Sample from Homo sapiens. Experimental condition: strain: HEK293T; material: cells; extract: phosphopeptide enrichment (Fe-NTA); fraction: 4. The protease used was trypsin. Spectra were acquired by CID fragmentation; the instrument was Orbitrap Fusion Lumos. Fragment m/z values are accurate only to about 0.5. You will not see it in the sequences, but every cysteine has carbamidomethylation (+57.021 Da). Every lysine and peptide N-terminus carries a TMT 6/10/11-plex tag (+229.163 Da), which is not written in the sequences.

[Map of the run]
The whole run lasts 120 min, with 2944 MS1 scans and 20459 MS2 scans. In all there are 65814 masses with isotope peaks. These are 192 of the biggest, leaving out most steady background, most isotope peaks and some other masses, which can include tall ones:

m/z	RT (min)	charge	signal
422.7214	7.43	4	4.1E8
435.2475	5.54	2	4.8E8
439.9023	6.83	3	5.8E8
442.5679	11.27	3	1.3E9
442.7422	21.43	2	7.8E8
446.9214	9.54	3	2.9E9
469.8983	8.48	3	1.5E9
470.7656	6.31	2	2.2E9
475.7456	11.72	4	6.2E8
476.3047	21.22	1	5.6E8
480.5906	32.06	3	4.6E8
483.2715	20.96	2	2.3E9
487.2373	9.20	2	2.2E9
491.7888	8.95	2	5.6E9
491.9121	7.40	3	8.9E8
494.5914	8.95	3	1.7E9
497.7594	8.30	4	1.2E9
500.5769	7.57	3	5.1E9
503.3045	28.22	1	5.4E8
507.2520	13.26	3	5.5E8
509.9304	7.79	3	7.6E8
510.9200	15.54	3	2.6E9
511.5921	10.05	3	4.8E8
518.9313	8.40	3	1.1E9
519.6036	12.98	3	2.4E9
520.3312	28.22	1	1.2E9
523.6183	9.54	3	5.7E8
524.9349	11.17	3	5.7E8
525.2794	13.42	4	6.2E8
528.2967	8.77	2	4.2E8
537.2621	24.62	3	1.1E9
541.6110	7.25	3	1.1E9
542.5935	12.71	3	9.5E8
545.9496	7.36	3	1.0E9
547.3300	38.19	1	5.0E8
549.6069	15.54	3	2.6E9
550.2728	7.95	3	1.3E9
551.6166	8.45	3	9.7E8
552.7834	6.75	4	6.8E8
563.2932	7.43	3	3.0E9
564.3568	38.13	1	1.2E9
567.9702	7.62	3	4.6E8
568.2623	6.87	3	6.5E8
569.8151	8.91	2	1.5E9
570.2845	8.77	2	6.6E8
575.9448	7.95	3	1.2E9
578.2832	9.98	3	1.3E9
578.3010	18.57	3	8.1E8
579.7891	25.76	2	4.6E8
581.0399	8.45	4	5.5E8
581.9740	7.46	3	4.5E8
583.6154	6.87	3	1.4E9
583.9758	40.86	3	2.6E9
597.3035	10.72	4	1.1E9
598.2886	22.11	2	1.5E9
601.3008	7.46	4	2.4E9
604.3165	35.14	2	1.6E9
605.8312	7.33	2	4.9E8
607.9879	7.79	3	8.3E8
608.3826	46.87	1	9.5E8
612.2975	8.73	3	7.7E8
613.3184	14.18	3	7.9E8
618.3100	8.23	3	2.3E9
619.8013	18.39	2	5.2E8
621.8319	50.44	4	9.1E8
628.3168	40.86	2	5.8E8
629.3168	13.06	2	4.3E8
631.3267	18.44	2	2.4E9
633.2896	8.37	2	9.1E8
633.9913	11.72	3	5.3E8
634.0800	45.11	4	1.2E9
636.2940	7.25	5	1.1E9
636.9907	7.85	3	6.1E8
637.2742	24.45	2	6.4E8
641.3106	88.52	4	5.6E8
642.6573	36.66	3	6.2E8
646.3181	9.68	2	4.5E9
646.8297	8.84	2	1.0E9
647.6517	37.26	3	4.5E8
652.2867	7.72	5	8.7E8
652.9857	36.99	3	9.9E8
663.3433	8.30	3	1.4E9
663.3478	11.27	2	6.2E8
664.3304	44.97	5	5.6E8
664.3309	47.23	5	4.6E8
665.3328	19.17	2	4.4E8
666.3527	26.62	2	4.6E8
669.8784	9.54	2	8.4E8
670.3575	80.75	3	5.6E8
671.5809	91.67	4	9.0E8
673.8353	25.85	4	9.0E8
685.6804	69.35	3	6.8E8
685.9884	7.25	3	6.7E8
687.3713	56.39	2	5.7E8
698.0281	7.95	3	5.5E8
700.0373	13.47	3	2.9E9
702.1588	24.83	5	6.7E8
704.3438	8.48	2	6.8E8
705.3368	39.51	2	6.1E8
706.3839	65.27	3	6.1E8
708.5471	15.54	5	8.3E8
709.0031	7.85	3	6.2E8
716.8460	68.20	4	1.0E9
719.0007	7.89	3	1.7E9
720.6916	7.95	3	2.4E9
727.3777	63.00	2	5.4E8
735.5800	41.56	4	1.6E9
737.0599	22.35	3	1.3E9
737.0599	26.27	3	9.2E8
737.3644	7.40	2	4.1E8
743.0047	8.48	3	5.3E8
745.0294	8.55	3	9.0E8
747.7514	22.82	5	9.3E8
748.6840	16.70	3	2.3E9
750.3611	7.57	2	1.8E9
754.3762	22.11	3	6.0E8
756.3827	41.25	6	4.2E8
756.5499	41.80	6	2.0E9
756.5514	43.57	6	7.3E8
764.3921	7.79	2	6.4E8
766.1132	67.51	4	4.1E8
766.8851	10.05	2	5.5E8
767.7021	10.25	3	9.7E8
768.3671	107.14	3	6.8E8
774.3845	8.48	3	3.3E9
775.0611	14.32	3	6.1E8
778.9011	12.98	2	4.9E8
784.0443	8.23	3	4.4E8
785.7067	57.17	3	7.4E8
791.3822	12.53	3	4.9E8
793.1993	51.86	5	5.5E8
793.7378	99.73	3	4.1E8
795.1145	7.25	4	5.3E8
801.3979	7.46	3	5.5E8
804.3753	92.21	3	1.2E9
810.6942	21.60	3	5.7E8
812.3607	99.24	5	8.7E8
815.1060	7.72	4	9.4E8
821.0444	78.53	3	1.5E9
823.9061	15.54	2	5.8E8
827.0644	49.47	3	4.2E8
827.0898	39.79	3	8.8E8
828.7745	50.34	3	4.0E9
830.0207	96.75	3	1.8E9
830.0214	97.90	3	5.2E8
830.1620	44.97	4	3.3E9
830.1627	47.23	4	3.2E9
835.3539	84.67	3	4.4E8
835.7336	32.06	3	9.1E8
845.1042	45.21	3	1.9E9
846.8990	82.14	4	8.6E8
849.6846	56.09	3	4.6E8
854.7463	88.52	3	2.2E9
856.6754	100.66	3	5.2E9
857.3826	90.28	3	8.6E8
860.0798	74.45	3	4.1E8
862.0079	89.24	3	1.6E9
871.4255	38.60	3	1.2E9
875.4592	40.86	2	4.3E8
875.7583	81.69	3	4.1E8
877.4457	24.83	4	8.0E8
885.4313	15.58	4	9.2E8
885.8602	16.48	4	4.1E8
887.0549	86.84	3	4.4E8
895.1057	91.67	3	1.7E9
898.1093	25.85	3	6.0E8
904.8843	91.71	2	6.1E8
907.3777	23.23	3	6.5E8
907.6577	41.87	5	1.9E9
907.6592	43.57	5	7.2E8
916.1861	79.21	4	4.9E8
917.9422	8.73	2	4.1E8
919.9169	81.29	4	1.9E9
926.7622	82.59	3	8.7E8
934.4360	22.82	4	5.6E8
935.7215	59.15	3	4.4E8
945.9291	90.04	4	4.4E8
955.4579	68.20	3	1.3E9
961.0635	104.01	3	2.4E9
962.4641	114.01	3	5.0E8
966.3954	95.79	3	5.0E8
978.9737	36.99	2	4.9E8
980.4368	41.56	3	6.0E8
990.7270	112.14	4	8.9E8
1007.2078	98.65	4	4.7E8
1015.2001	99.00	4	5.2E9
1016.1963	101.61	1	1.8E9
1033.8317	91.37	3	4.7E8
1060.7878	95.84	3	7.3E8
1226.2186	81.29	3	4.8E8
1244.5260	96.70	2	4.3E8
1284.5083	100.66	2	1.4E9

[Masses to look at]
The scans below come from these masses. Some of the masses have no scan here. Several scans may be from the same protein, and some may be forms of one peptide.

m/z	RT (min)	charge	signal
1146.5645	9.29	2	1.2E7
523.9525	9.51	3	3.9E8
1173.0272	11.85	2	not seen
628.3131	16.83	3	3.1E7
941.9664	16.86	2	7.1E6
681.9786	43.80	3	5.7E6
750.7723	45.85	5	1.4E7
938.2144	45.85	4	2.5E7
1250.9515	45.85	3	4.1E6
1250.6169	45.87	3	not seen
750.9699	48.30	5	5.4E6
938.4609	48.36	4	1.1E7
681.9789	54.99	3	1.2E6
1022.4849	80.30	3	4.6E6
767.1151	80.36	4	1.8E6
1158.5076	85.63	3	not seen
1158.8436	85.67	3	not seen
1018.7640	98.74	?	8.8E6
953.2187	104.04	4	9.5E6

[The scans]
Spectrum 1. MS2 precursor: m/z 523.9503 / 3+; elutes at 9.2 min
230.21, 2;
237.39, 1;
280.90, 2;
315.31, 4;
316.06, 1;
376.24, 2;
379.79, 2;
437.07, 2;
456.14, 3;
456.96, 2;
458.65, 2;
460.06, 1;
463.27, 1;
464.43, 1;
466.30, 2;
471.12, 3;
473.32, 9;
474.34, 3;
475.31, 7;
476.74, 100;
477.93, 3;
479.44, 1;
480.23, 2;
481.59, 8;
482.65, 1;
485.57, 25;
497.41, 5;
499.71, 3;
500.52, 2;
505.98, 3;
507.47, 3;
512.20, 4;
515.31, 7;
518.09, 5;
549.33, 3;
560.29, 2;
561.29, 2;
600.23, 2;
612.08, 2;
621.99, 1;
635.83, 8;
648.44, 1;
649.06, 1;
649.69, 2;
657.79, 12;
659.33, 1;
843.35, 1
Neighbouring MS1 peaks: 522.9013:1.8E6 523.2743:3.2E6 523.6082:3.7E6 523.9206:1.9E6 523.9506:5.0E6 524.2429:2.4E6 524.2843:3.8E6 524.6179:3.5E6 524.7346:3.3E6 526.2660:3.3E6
ID: SRSPSVS(ph)PSK (80%); SRS(ph)PSVSPSK (10%)
Protein: Syndetin (VPS50, Q96JG6)
Interpreted peaks for the first candidate: b2 +SR at 473.32, y4-H3PO4^2 at 315.31, prec-H2O^3 at 518.09, b2+i at 474.34

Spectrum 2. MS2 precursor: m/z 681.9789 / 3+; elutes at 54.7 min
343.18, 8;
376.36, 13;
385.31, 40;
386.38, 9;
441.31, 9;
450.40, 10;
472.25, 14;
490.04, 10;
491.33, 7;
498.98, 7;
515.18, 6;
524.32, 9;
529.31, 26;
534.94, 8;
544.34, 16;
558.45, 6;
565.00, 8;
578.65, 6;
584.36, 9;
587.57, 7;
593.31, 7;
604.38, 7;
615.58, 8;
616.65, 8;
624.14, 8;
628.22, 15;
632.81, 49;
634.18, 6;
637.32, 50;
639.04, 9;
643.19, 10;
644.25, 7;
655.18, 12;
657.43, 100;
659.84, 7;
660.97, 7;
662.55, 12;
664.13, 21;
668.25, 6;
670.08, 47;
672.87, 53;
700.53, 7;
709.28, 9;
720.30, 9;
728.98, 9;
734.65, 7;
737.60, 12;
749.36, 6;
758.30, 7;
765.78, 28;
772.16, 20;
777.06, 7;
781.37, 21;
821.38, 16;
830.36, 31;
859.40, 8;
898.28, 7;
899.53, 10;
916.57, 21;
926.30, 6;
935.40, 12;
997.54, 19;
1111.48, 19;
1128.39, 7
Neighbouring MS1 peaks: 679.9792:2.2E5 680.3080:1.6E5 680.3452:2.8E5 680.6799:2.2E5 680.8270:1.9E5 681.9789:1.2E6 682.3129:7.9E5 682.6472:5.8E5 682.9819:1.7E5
ID: LPS(ph)SSSEMGSQDGSPLR (40%); LPSS(ph)SSEMGSQDGSPLR (25%); LPSSSS(ph)EMGSQDGSPLR (20%); LPSSS(ph)SEMGSQDGSPLR (15%)
Protein: Glutathione hydrolase 7 (GGT7, Q9UJ14)
Interpreted peaks for the first candidate: y3 +PLR at 385.31, y4 +S at 472.25, y5 +G at 529.31, y7 +QD at 772.16, y8 +S at 859.40, y9 +G at 916.57, y10^2 +M at 524.32, b1 +L at 343.18, b7 at 997.54, b8 +M at 1128.39, b8^2 at 565.00, b9^2 +G at 593.31, b12^2 +SQD at 758.30, b14^2 +GS at 830.36, b16^2 +PL at 935.40, b7-H3PO4 at 899.53, b9-H3PO4^2 at 544.34, b9-H2O^2 at 584.36, b12-H3PO4^2 at 709.28, b12-H2O^2 at 749.36, b14-H2O^2 at 821.38, b5 or b14-H3PO4^2 at 781.37, y3+i at 386.38

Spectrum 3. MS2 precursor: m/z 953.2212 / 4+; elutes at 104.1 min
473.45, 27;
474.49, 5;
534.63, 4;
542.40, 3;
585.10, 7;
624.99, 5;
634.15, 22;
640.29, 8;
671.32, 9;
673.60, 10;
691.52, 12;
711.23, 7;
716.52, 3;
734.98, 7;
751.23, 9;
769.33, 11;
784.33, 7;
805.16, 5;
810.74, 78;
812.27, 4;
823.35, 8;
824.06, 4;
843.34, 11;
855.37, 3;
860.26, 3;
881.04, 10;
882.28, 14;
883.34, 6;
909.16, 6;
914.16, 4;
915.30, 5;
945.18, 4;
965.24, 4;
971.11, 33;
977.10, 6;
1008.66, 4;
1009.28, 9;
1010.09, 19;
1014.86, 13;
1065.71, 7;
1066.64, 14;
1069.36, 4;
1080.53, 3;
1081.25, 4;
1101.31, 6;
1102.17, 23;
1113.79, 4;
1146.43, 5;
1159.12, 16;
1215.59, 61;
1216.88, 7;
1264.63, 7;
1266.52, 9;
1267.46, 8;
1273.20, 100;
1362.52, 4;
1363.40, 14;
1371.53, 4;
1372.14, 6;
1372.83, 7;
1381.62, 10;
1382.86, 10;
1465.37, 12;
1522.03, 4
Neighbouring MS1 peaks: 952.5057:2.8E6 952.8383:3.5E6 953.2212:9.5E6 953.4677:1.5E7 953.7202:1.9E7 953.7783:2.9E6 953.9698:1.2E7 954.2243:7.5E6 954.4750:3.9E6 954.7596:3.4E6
ID: ENIEKDEDDVDQELANIDPTWIES(ph)PK (99%)
Protein: SRSF protein kinase 2 (SRPK2, P78362)
Interpreted peaks: y3 +S(ph)PK at 640.29, y4 +E at 769.33, y5 +I at 882.28, y8 +PTW at 1266.52, y8^2 at 634.15, y9 +D at 1381.62, y9^2 at 691.52, b8^2 at 716.52, b10^2 +DV at 823.35, b11^2 +D at 881.04, b13^2 +QE at 1009.28, b17^2 at 1215.59, y3-H3PO4 at 542.40, y4-H3PO4 at 671.32, y4-H2O at 751.23, y5-H3PO4 at 784.33, y2 or b2 at 473.45, y5+i at 883.34, y8+i at 1267.46

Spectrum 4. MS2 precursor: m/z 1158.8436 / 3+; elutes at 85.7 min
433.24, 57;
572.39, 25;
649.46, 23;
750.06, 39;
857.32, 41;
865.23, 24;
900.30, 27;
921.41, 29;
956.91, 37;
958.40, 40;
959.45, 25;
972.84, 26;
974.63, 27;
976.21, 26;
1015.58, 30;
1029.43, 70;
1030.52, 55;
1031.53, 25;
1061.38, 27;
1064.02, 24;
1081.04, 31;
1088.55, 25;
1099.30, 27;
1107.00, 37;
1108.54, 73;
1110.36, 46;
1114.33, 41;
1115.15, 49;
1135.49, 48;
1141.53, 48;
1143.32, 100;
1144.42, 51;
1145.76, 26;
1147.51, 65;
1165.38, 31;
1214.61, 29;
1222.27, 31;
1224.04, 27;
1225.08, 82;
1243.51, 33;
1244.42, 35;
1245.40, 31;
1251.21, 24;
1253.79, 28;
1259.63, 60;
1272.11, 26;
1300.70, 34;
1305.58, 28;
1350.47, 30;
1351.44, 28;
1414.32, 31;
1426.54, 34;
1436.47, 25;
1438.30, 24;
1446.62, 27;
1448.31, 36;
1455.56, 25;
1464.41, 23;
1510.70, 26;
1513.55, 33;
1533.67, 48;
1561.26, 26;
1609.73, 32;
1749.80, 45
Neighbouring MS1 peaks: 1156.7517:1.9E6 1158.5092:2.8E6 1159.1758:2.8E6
ID: EALSNLTALTSDSDTDSSSDSDS(ph)DTSEGK at M+1 (35%); EALSNLTALTSDSDTDSSSDS(ph)DSDTSEGK at M+1 (10%); EALSNLTALTS(ph)DSDTDSSSDSDSDTSEGK at M+1 (5%); EALSNLTALTSDSDTDSSS(ph)DSDSDTSEGK at M+1 (5%)
Protein: Small ribosomal subunit protein mS39 (PTCD3, Q96EY7), if the peptide is right
Interpreted peaks for the first candidate: y2 +GK at 433.24, y4 +SE at 649.46, y5 +T at 750.06, y6 +D at 865.23, y8 +DS(ph) at 1147.51, y11 +SDS at 1436.47, b6 at 857.32, b7 +T at 958.40, b8 +A at 1029.43, b10 +LT at 1243.51, b17^2 at 976.21, b7+i at 959.45, b8+i at 1030.52

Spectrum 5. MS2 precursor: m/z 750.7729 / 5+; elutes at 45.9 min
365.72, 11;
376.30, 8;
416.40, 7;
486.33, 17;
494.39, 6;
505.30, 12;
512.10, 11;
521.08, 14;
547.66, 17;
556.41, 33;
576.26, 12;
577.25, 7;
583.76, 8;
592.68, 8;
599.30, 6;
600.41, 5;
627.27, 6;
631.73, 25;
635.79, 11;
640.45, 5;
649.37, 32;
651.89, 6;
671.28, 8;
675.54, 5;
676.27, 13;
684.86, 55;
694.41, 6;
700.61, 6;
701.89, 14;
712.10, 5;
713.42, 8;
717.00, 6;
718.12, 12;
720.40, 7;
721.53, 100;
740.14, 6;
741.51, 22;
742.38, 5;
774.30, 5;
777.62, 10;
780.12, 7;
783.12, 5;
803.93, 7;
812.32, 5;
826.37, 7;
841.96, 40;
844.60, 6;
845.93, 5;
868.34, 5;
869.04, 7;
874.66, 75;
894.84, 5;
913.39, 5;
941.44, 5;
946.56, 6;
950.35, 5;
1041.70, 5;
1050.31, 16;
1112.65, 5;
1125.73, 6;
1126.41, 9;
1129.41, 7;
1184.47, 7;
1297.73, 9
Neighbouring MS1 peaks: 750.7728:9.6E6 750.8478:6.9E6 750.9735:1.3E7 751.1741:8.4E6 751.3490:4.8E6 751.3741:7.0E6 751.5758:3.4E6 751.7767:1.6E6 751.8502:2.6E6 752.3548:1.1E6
ID: EELQANGSAPAADKEEPAAAGSGAAS(ph)PSAAEK (80%); EELQANGSAPAADKEEPAAAGSGAASPS(ph)AAEK (5%)
Protein: Myristoylated alanine-rich C-kinase substrate (MARCKS, P29966)
Interpreted peaks for the first candidate: y1 +K at 376.30, y2 +E at 505.30, y3 +A at 576.26, y6^2 +PSA at 416.40, y10^2 at 599.30, y12^2 +GS at 671.28, y16^2 at 826.37, y23^3 at 874.66, b9 at 1129.41, b11 +PA at 1297.73, b11^2 at 649.37, b12^2 +A at 684.86, b16^2 at 1050.31, y16-H3PO4^2 at 777.62, y8-H3PO4^2 or b7^2 at 486.33, y17-H3PO4^2 or y23-H3PO4^3 at 841.96

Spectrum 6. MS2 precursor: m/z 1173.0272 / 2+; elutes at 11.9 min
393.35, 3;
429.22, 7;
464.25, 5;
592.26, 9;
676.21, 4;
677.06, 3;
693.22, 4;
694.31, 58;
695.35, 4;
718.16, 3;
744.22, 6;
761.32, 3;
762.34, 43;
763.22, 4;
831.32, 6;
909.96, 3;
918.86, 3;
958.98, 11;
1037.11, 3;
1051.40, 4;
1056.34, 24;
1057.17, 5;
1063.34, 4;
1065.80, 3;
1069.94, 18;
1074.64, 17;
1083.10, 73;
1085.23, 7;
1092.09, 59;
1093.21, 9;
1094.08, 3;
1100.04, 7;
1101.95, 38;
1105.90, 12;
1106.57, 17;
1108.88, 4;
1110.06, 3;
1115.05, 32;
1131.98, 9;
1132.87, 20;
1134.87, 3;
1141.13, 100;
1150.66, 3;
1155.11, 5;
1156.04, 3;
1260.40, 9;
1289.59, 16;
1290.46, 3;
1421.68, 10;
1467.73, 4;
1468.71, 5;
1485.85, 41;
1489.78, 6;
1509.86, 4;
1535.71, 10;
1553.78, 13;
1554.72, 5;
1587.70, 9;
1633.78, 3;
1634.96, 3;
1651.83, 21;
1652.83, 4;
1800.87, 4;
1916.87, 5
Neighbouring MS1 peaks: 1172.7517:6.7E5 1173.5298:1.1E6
ID: YAQTS(ph)PQGM(ox)PQHPPAPQGQ (98%)
Protein: Far upstream element-binding protein 1 (FUBP1, Q96AE4)
Interpreted peaks: y4 at 429.22, y7 +PPA at 694.31, y8 +H at 831.32, y10 +PQ at 1056.34, y12 +GM(ox) at 1260.40, y14 +PQ at 1485.85, b1 +Y at 393.35, b2 +A at 464.25, b3 +Q at 592.26, b4 +T at 693.22, b9 at 1289.59, b12 +PQH at 1651.83, b15 +PPA at 1916.87, y14-H2O at 1467.73, y14-NH3 at 1468.71, b5-H3PO4 at 762.34, b12-H3PO4 at 1553.78, b12-H2O at 1633.78, b15-H3PO4^2 at 909.96, y7+i at 695.35, b5-H3PO4+i at 763.22, y10+i at 1057.17, b9+i at 1290.46, b12-H2O+i at 1634.96

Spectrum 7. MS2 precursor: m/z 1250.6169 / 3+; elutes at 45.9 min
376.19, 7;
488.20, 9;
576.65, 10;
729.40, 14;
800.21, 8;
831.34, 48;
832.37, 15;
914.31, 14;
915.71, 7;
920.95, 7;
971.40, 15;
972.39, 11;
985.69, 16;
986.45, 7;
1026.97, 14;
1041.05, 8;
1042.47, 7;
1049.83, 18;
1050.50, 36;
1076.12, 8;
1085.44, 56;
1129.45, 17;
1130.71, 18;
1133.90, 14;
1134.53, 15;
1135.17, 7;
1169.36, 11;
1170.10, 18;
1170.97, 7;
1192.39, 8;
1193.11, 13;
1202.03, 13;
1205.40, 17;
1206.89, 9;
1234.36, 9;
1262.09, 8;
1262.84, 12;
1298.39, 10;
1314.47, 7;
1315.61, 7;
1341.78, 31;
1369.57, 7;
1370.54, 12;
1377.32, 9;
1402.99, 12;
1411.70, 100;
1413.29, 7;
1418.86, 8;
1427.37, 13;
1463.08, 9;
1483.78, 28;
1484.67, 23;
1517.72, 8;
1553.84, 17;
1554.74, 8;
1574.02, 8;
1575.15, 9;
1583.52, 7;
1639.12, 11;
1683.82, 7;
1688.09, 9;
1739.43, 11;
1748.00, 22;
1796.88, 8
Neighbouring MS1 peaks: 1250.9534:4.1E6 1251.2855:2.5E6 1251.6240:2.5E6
ID: EELQANGSAPAADKEEPAAAGSGAAS(ph)PSAAEK (95%)
Protein: Myristoylated alanine-rich C-kinase substrate (MARCKS, P29966)
Interpreted peaks: y1 +K at 376.19, y6 at 831.34, y22^2 at 1262.84, y26^2 at 1418.86, y29^2 +QAN at 1575.15, b2 +EE at 488.20, b4 +LQ at 729.40, b5 +A at 800.21, b6 +N at 914.31, b9 +GSA at 1129.45, b14^2 at 920.95, b15^2 +E at 985.69, b19^2 at 1169.36, b20^2 +A at 1205.40, b31^2 at 1688.09, y9-H3PO4 at 1042.47, y13-H3PO4 at 1314.47, y16-H3PO4 at 1553.84, y19-H3PO4^2 at 1085.44, y23-H3PO4^2 at 1262.09, y26-H3PO4^2 at 1369.57, b16-H2O^2 at 1041.05, b26-H3PO4^2 at 1411.70, b30-H3PO4^2 at 1574.02, b31-H3PO4^2 at 1639.12, b7 or y8-H3PO4 at 971.40, b16^2 or y29^3 at 1050.50, y19^2 or b18^2 at 1133.90, y14 or b13 at 1483.78, y6+i at 832.37

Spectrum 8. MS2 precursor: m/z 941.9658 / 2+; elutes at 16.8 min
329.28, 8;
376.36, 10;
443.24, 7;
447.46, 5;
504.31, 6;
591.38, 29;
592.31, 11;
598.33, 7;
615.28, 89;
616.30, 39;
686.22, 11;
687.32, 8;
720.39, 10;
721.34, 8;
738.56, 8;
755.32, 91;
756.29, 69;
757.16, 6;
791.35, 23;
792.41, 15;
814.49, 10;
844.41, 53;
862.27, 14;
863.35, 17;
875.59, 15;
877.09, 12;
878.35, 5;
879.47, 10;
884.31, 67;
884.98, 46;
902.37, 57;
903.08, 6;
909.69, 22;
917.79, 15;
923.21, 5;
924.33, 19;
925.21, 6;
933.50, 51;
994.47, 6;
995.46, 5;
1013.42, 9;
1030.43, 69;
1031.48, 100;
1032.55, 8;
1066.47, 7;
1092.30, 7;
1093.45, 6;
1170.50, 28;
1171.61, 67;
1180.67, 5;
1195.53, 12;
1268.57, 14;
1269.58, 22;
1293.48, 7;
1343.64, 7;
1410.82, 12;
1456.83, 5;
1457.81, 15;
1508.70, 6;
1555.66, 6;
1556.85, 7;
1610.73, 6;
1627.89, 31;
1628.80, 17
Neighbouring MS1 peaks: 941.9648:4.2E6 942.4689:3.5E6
ID: VNGDAS(ph)PAAAESGAK (99%)
Protein: Myristoylated alanine-rich C-kinase substrate (MARCKS, P29966)
Interpreted peaks: y1 +K at 376.36, y2 +A at 447.46, y3 +G at 504.31, y4 +S at 591.38, y5 +E at 720.39, y6 +A at 791.35, y7 +A at 862.27, y8 +A at 933.50, y9 +P at 1030.43, y11 +AS(ph) at 1268.57, b1 +V at 329.28, b2 +N at 443.24, b4 +GD at 615.28, b5 +A at 686.22, b9 at 1092.30, y9-NH3 at 1013.42, y10-NH3 at 1180.67, y11-H3PO4 at 1170.50, y14-H3PO4 at 1456.83, b4-NH3 at 598.33, b6-H3PO4 at 755.32, b8-H3PO4 at 923.21, b9-H3PO4 at 994.47, y4+i at 592.31, b4+i at 616.30

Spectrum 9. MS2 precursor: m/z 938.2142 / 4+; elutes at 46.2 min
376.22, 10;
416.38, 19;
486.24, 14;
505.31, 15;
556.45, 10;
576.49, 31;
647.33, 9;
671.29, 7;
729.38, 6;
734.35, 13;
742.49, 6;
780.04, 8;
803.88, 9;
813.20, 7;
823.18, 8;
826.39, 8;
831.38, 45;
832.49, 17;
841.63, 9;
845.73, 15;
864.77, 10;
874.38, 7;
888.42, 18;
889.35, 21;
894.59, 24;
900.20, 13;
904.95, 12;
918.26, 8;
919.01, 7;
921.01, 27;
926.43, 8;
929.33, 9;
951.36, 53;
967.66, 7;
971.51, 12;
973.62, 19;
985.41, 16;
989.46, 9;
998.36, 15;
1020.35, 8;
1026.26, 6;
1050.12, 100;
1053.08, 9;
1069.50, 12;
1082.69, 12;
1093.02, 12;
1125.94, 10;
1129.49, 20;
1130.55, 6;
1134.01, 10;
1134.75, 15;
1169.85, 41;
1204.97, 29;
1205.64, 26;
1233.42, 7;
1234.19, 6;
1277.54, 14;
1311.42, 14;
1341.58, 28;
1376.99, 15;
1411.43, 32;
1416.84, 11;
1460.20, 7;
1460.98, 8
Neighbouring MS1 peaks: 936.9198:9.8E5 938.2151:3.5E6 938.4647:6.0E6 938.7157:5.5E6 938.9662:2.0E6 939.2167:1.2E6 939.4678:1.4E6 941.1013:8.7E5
The same neutral mass as scan 7, in a different charge state and at about the same time. Recurring here: scan 7's b4, b9, b14^2, b15^2, b19^2, b20^2, y1 and y6.
ID: EELQANGSAPAADKEEPAAAGSGAAS(ph)PSAAEK (70%); EELQANGSAPAADKEEPAAAGS(ph)GAASPSAAEK (25%)
Protein: Myristoylated alanine-rich C-kinase substrate (MARCKS, P29966)
Interpreted peaks for the first candidate: y1 +K at 376.22, y2 +E at 505.31, y3 +A at 576.49, y4 +A at 647.33, y5 +S at 734.35, y6 +P at 831.38, y6^2 at 416.38, y7 +S(ph) at 998.36, y8 +A at 1069.50, y12 at 1341.58, y12^2 at 671.29, y16^2 at 826.39, y23^2 at 1311.42, y23^3 at 874.38, b4 at 729.38, b9 at 1129.49, b14^2 at 921.01, b15^2 +E at 985.41, b16^2 +E at 1050.12, b19^2 +PAA at 1169.85, b20^2 +A at 1204.97, b22^2 +GS at 1277.54, b25^2 +GAA at 1376.99, b26-H3PO4^2 at 1411.43, y8-H3PO4^2 or b7^2 at 486.24, y8-H3PO4 or b7 at 971.51, y19^2 or b18^2 at 1134.01, y6+i at 832.49, b9+i at 1130.55

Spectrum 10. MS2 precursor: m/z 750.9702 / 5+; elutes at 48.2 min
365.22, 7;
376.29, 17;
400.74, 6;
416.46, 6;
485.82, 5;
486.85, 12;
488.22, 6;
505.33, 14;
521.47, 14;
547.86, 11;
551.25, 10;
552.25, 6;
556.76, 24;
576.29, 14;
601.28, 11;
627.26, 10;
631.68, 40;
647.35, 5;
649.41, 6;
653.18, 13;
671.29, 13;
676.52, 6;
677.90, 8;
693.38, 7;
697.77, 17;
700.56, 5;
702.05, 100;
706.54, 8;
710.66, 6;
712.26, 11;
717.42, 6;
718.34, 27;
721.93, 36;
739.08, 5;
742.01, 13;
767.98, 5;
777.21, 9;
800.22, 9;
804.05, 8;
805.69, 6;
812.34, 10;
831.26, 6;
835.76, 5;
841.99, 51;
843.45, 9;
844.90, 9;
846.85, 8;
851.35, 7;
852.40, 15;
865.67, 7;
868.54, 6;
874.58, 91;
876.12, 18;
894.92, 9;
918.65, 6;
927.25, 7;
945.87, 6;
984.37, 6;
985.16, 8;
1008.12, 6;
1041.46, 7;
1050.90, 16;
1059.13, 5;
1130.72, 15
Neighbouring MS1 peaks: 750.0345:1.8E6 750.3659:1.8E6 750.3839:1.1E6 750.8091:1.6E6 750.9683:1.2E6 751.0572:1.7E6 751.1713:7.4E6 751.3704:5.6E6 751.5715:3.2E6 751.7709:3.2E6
ID: EELQAN(deam)GSAPAADKEEPAAAGS(ph)GAASPSAAEK (85%)
Protein: Myristoylated alanine-rich C-kinase substrate (MARCKS, P29966)
Interpreted peaks: y1 +K at 376.29, y2 +E at 505.33, y3 +A at 576.29, y4 +A at 647.35, y7 +SPS at 918.65, y12^2 at 671.29, y23^3 at 874.58, b2 +EE at 488.22, b3 +L at 601.28, b9 at 1130.72, y5-NH3 at 717.42, y14-H3PO4^2 at 693.38, b16^2 or y29^3 at 1050.90

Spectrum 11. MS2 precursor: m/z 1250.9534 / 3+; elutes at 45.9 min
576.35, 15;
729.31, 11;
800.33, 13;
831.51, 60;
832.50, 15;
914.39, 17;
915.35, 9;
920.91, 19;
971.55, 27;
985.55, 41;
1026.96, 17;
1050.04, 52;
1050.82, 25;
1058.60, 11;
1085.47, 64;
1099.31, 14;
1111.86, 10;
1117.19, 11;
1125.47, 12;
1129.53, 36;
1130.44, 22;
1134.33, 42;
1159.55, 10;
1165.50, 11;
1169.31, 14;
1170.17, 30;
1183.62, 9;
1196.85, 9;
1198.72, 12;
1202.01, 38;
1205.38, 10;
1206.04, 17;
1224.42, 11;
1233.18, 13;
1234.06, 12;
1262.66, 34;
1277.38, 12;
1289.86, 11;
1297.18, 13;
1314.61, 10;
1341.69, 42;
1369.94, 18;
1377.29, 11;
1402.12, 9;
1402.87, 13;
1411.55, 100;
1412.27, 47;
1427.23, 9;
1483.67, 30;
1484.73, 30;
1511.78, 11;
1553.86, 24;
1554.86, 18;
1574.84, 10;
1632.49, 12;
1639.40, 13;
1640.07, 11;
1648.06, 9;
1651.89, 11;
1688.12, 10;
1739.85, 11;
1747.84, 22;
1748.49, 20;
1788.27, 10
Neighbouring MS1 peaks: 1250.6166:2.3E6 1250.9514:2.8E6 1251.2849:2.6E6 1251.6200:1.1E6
ID: EELQANGSAPAADKEEPAAAGSGAAS(ph)PSAAEK at M+1 (85%); EELQAN(deam)GSAPAADKEEPAAAGSGAAS(ph)PSAAEK (10%)
Protein: Myristoylated alanine-rich C-kinase substrate (MARCKS, P29966)
Interpreted peaks for the first candidate: y3 +AEK at 576.35, y6 +PSA at 831.51, y12 at 1341.69, y16 at 1651.89, y22^2 at 1262.66, b4 at 729.31, b5 +A at 800.33, b6 +N at 914.39, b8 +GS at 1058.60, b9 +A at 1129.53, b14^2 at 920.91, b15^2 +E at 985.55, b16^2 +E at 1050.04, b20^2 at 1205.38, b22^2 +GS at 1277.38, y13-H3PO4 at 1314.61, y16-H3PO4 at 1553.86, y26-H3PO4^2 at 1369.94, b26-H3PO4^2 at 1411.55, b7 or y8-H3PO4 at 971.55, y19^2 or b18^2 at 1134.33, y14 or b13 at 1483.67, b31^2 or y31-NH3^2 at 1688.12, y6+i at 832.50, b6+i at 915.35, b9+i at 1130.44

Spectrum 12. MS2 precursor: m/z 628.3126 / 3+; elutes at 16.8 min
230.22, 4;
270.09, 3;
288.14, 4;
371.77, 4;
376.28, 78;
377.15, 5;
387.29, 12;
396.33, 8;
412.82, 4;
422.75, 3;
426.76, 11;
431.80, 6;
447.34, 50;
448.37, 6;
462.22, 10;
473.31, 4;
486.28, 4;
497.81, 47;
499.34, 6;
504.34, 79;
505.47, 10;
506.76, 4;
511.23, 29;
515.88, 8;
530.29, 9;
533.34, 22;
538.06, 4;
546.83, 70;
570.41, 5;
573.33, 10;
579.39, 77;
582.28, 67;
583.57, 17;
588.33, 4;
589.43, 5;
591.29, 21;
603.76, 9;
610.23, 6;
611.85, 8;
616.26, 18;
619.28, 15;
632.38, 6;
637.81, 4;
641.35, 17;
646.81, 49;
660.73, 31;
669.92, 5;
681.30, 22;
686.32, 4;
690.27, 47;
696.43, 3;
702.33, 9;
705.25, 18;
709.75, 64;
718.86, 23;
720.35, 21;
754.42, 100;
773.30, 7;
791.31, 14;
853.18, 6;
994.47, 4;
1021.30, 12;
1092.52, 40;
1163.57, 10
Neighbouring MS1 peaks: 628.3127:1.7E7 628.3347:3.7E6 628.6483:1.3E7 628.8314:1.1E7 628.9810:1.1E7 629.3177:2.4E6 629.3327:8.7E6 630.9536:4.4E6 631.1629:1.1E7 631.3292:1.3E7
Same neutral mass as scan 8, in a different charge state and at about the same time. The peaks in common include scan 8's b5, b9, y1, y2, y3, y4, y5 and y6.
ID: VNGDAS(ph)PAAAESGAK (99%)
Protein: Myristoylated alanine-rich C-kinase substrate (MARCKS, P29966)
Interpreted peaks: y1 +K at 376.28, y2 +A at 447.34, y3 +G at 504.34, y4 +S at 591.29, y5 +E at 720.35, y6 +A at 791.31, y6^2 at 396.33, y7^2 +A at 431.80, y9^2 +PA at 515.88, b5 at 686.32, b8^2 +S(ph)PA at 511.23, b9 +A at 1092.52, b9^2 at 546.83, b10 +A at 1163.57, b10^2 at 582.28, b11^2 +E at 646.81, b12^2 +S at 690.27, b13^2 +G at 718.86, b14^2 +A at 754.42, y3-H2O at 486.28, y5-H2O at 702.33, y7-H2O^2 at 422.75, y9-H2O^2 at 506.76, b7-H3PO4^2 at 426.76, b8-H3PO4^2 at 462.22, b9-H3PO4 at 994.47, b9-H3PO4^2 at 497.81, b10-H3PO4^2 at 533.34, b11-H2O^2 at 637.81, b12-H3PO4^2 at 641.35, b12-H2O^2 at 681.30, b13-H3PO4^2 at 669.92, b13-H2O^2 at 709.75, b14-H3PO4^2 at 705.25, y4-H2O or b10-H2O^2 at 573.33, y1+i at 377.15, y2+i at 448.37, y3+i at 505.47

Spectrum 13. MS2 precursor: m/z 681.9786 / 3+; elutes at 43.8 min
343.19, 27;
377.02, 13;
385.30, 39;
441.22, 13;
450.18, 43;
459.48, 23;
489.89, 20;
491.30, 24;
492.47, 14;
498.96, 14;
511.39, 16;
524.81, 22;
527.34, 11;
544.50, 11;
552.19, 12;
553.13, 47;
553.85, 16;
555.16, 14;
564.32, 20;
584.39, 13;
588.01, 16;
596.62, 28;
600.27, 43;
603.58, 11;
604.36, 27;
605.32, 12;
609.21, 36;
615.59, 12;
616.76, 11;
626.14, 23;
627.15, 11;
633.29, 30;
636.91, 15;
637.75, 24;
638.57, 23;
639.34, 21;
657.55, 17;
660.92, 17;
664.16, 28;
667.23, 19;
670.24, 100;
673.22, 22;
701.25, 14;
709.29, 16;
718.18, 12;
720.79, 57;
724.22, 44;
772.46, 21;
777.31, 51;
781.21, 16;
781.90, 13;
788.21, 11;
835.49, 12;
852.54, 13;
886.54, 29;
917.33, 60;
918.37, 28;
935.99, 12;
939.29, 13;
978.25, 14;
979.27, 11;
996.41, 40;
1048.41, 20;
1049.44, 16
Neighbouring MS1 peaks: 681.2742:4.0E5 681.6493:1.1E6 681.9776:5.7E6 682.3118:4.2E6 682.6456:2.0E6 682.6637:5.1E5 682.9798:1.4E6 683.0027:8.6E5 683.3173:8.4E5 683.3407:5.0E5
ID: LPSSSSEMGSQDGS(ph)PLR (99%)
Protein: Glutathione hydrolase 7 (GGT7, Q9UJ14)
Interpreted peaks: y3 +PLR at 385.30, y4 +S(ph) at 552.19, y5 +G at 609.21, y6 +D at 724.22, y8 +SQ at 939.29, y9 +G at 996.41, y9^2 at 498.96, y10^2 +M at 564.32, b1 +L at 343.19, b3 +PS at 527.34, b7 at 917.33, b8 +M at 1048.41, b8^2 at 524.81, b9^2 +G at 553.13, b11^2 +SQ at 660.92, b12^2 +D at 718.18, b16-H3PO4^2 at 886.54, b7+i at 918.37, b8+i at 1049.44

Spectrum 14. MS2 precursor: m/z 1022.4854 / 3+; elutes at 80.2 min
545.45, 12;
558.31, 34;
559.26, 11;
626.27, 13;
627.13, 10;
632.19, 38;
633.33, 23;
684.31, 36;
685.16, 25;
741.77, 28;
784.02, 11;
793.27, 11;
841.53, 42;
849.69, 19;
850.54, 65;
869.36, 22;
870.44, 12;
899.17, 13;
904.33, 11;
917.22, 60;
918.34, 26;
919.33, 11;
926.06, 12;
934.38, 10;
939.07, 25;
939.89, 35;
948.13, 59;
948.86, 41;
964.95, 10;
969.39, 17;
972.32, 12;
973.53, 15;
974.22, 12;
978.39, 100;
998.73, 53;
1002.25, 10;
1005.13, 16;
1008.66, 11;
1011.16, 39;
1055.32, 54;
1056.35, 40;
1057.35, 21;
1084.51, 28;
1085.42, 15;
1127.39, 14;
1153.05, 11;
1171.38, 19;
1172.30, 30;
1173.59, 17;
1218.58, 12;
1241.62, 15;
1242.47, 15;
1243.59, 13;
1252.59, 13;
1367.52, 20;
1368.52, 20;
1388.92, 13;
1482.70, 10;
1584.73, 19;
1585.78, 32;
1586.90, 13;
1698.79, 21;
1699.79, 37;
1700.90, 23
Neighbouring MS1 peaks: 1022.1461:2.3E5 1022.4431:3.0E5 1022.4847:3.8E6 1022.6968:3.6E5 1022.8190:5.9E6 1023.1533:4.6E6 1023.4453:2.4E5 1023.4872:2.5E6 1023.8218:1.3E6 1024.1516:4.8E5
ID: SQLPTLEQDGGTQNPVSS(ph)PGMSQELR (85%)
Protein: Transcriptional coactivator YAP1 (YAP1, P46937)
Interpreted peaks: y4 at 545.45, y5 +S at 632.19, y8 +PGM at 917.22, y9 +S(ph) at 1084.51, y10 +S at 1171.38, y12 +PV at 1367.52, y12^2 at 684.31, y13^2 +N at 741.77, b3 +SQL at 558.31, b6 +PTL at 869.36, b7 +E at 998.73, b9 +QD at 1241.62, b13 at 1584.73, b13^2 at 793.27, b14 +N at 1698.79, b16^2 +PV at 948.13, b13-H2O^2 at 784.02, b16-H2O^2 at 939.07, b3+i at 559.26, b6+i at 870.44, y8+i at 918.34, y9+i at 1085.42, y12+i at 1368.52

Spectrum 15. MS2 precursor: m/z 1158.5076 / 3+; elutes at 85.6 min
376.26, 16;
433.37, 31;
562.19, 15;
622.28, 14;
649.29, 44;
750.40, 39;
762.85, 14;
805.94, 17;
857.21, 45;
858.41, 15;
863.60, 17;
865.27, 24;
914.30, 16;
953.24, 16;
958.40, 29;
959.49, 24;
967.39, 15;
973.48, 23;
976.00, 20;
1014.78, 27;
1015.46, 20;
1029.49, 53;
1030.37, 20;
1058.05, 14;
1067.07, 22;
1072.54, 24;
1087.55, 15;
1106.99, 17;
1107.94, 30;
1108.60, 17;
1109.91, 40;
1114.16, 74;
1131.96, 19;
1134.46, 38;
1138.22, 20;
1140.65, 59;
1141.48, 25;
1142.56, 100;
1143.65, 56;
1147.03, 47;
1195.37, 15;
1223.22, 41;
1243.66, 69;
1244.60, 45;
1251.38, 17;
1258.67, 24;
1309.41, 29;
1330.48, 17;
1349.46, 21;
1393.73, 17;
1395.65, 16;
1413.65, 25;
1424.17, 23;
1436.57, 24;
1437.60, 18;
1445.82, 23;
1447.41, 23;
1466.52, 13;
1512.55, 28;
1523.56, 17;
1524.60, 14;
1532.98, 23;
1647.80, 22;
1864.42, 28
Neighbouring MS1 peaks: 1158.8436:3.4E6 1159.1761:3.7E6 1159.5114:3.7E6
ID: EALSNLTALTSDSDTDSSSDSDS(ph)DTSEGK (45%); EALSNLTALTSDSDTDSSSDS(ph)DSDTSEGK (35%); EALSNLTALTSDSDTDSSS(ph)DSDSDTSEGK (10%); EALSNLTALTSDSDTDSS(ph)SDSDSDTSEGK (5%)
Protein: Small ribosomal subunit protein mS39 (PTCD3, Q96EY7)
Interpreted peaks for the first candidate: y1 +K at 376.26, y2 +G at 433.37, y3 +E at 562.19, y4 +S at 649.29, y5 +T at 750.40, y6 +D at 865.27, y10 at 1349.46, y11 +S at 1436.57, y12 +S at 1523.56, y13^2 +S at 805.94, y14^2 +D at 863.60, y15^2 +T at 914.30, y17^2 +SD at 1014.78, y18^2 +D at 1072.54, y21^2 +LTS at 1223.22, y22^2 +A at 1258.67, y23^2 +T at 1309.41, y26^2 +SNL at 1466.52, b6 at 857.21, b7 +T at 958.40, b8 +A at 1029.49, b9 +L at 1142.56, b10 +T at 1243.66, b11 +S at 1330.48, b12 +D at 1445.82, b14 +SD at 1647.80, b17^2 +TDS at 976.00, y10-H3PO4 at 1251.38, y13-H3PO4 at 1512.55, y19-H3PO4^2 at 1067.07, y19-H2O^2 at 1106.99, b26-H2O^2 at 1447.41, b6+i at 858.41, b8+i at 1030.37, b9+i at 1143.65, b10+i at 1244.60, y11+i at 1437.60, y12+i at 1524.60

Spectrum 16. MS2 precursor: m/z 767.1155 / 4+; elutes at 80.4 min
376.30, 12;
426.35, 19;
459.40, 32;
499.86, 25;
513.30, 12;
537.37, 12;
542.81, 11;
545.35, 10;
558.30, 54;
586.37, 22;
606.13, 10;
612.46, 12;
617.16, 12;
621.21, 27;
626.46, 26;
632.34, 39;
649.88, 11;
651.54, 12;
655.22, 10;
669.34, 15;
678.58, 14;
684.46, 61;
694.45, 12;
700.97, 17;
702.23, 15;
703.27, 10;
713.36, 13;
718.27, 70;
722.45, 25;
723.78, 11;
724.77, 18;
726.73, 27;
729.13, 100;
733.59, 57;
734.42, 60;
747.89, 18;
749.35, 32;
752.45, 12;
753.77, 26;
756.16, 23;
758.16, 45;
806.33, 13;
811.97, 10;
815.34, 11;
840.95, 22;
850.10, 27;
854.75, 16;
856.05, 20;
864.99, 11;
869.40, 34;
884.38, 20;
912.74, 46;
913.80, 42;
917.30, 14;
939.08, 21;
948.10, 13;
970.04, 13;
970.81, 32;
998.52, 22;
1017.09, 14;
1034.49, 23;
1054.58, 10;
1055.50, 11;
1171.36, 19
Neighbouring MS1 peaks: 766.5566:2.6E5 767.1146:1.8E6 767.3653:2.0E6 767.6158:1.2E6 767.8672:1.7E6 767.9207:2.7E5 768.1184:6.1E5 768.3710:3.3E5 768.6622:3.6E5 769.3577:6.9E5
The same neutral mass as scan 14, at another charge and at about the same time. The peaks in common include scan 14's b6, b7, b16^2, y4, y5, y8, y10 and y12^2.
ID: SQLPTLEQDGGTQNPVSS(ph)PGMSQELR (90%); SQLPTLEQDGGTQNPVS(ph)SPGMSQELR (5%)
Protein: Transcriptional coactivator YAP1 (YAP1, P46937)
Interpreted peaks for the first candidate: y4 at 545.35, y5 +S at 632.34, y8 +PGM at 917.30, y8^2 at 459.40, y9^2 +S(ph) at 542.81, y10 +S at 1171.36, y12^2 +PV at 684.46, y15^2 +TQN at 856.05, y16^2 +G at 884.38, y17^2 +G at 912.74, y18^2 +D at 970.81, y19^2 +Q at 1034.49, b3 +SQL at 558.30, b4 +P at 655.22, b6 +TL at 869.40, b7 +E at 998.52, b14^2 at 850.10, b16^2 +PV at 948.10, b16-H2O^2 at 939.08

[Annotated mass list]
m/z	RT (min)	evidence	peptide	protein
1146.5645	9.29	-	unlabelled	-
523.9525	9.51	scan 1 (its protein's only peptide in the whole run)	SRSPSVS(ph)PSK (site uncertain)	VPS50 (rests on one peptide)
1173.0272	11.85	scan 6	YAQTS(ph)PQGM(ox)PQHPPAPQGQ	FUBP1
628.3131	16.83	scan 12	VNGDAS(ph)PAAAESGAK	MARCKS
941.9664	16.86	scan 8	VNGDAS(ph)PAAAESGAK	MARCKS
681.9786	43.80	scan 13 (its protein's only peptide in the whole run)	LPSSSSEMGSQDGS(ph)PLR	GGT7 (rests on one peptide)
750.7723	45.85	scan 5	EELQANGSAPAADKEEPAAAGSGAAS(ph)PSAAEK (site uncertain)	MARCKS
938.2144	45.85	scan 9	EELQANGSAPAADKEEPAAAGSGAAS(ph)PSAAEK (site uncertain)	MARCKS
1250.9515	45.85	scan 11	EELQANGSAPAADKEEPAAAGSGAAS(ph)PSAAEK at M+1	MARCKS
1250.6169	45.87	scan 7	EELQANGSAPAADKEEPAAAGSGAAS(ph)PSAAEK	MARCKS
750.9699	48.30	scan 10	EELQAN(deam)GSAPAADKEEPAAAGS(ph)GAASPSAAEK	MARCKS
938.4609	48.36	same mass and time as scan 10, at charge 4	EELQAN(deam)GSAPAADKEEPAAAGS(ph)GAASPSAAEK	MARCKS
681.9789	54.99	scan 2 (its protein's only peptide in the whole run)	LPS(ph)SSSEMGSQDGSPLR (site uncertain)	GGT7 (rests on one peptide)
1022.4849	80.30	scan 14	SQLPTLEQDGGTQNPVSS(ph)PGMSQELR	YAP1
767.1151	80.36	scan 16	SQLPTLEQDGGTQNPVSS(ph)PGMSQELR (site uncertain)	YAP1
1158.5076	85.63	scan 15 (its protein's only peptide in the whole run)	EALSNLTALTSDSDTDSSSDSDS(ph)DTSEGK (site uncertain)	PTCD3 (rests on one peptide)
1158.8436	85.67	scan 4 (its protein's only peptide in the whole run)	EALSNLTALTSDSDTDSSSDSDS(ph)DTSEGK at M+1 (only a guess)	PTCD3, if the peptide is right (rests on one peptide)
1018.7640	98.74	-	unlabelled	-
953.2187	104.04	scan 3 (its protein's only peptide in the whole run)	ENIEKDEDDVDQELANIDPTWIES(ph)PK	SRPK2 (rests on one peptide)

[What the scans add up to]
- Scans 5, 7, 8, 9, 10, 11 and 12: 2 peptides of Myristoylated alanine-rich C-kinase substrate (MARCKS, P29966). These scans cover residues 41-87 of its 332 residues.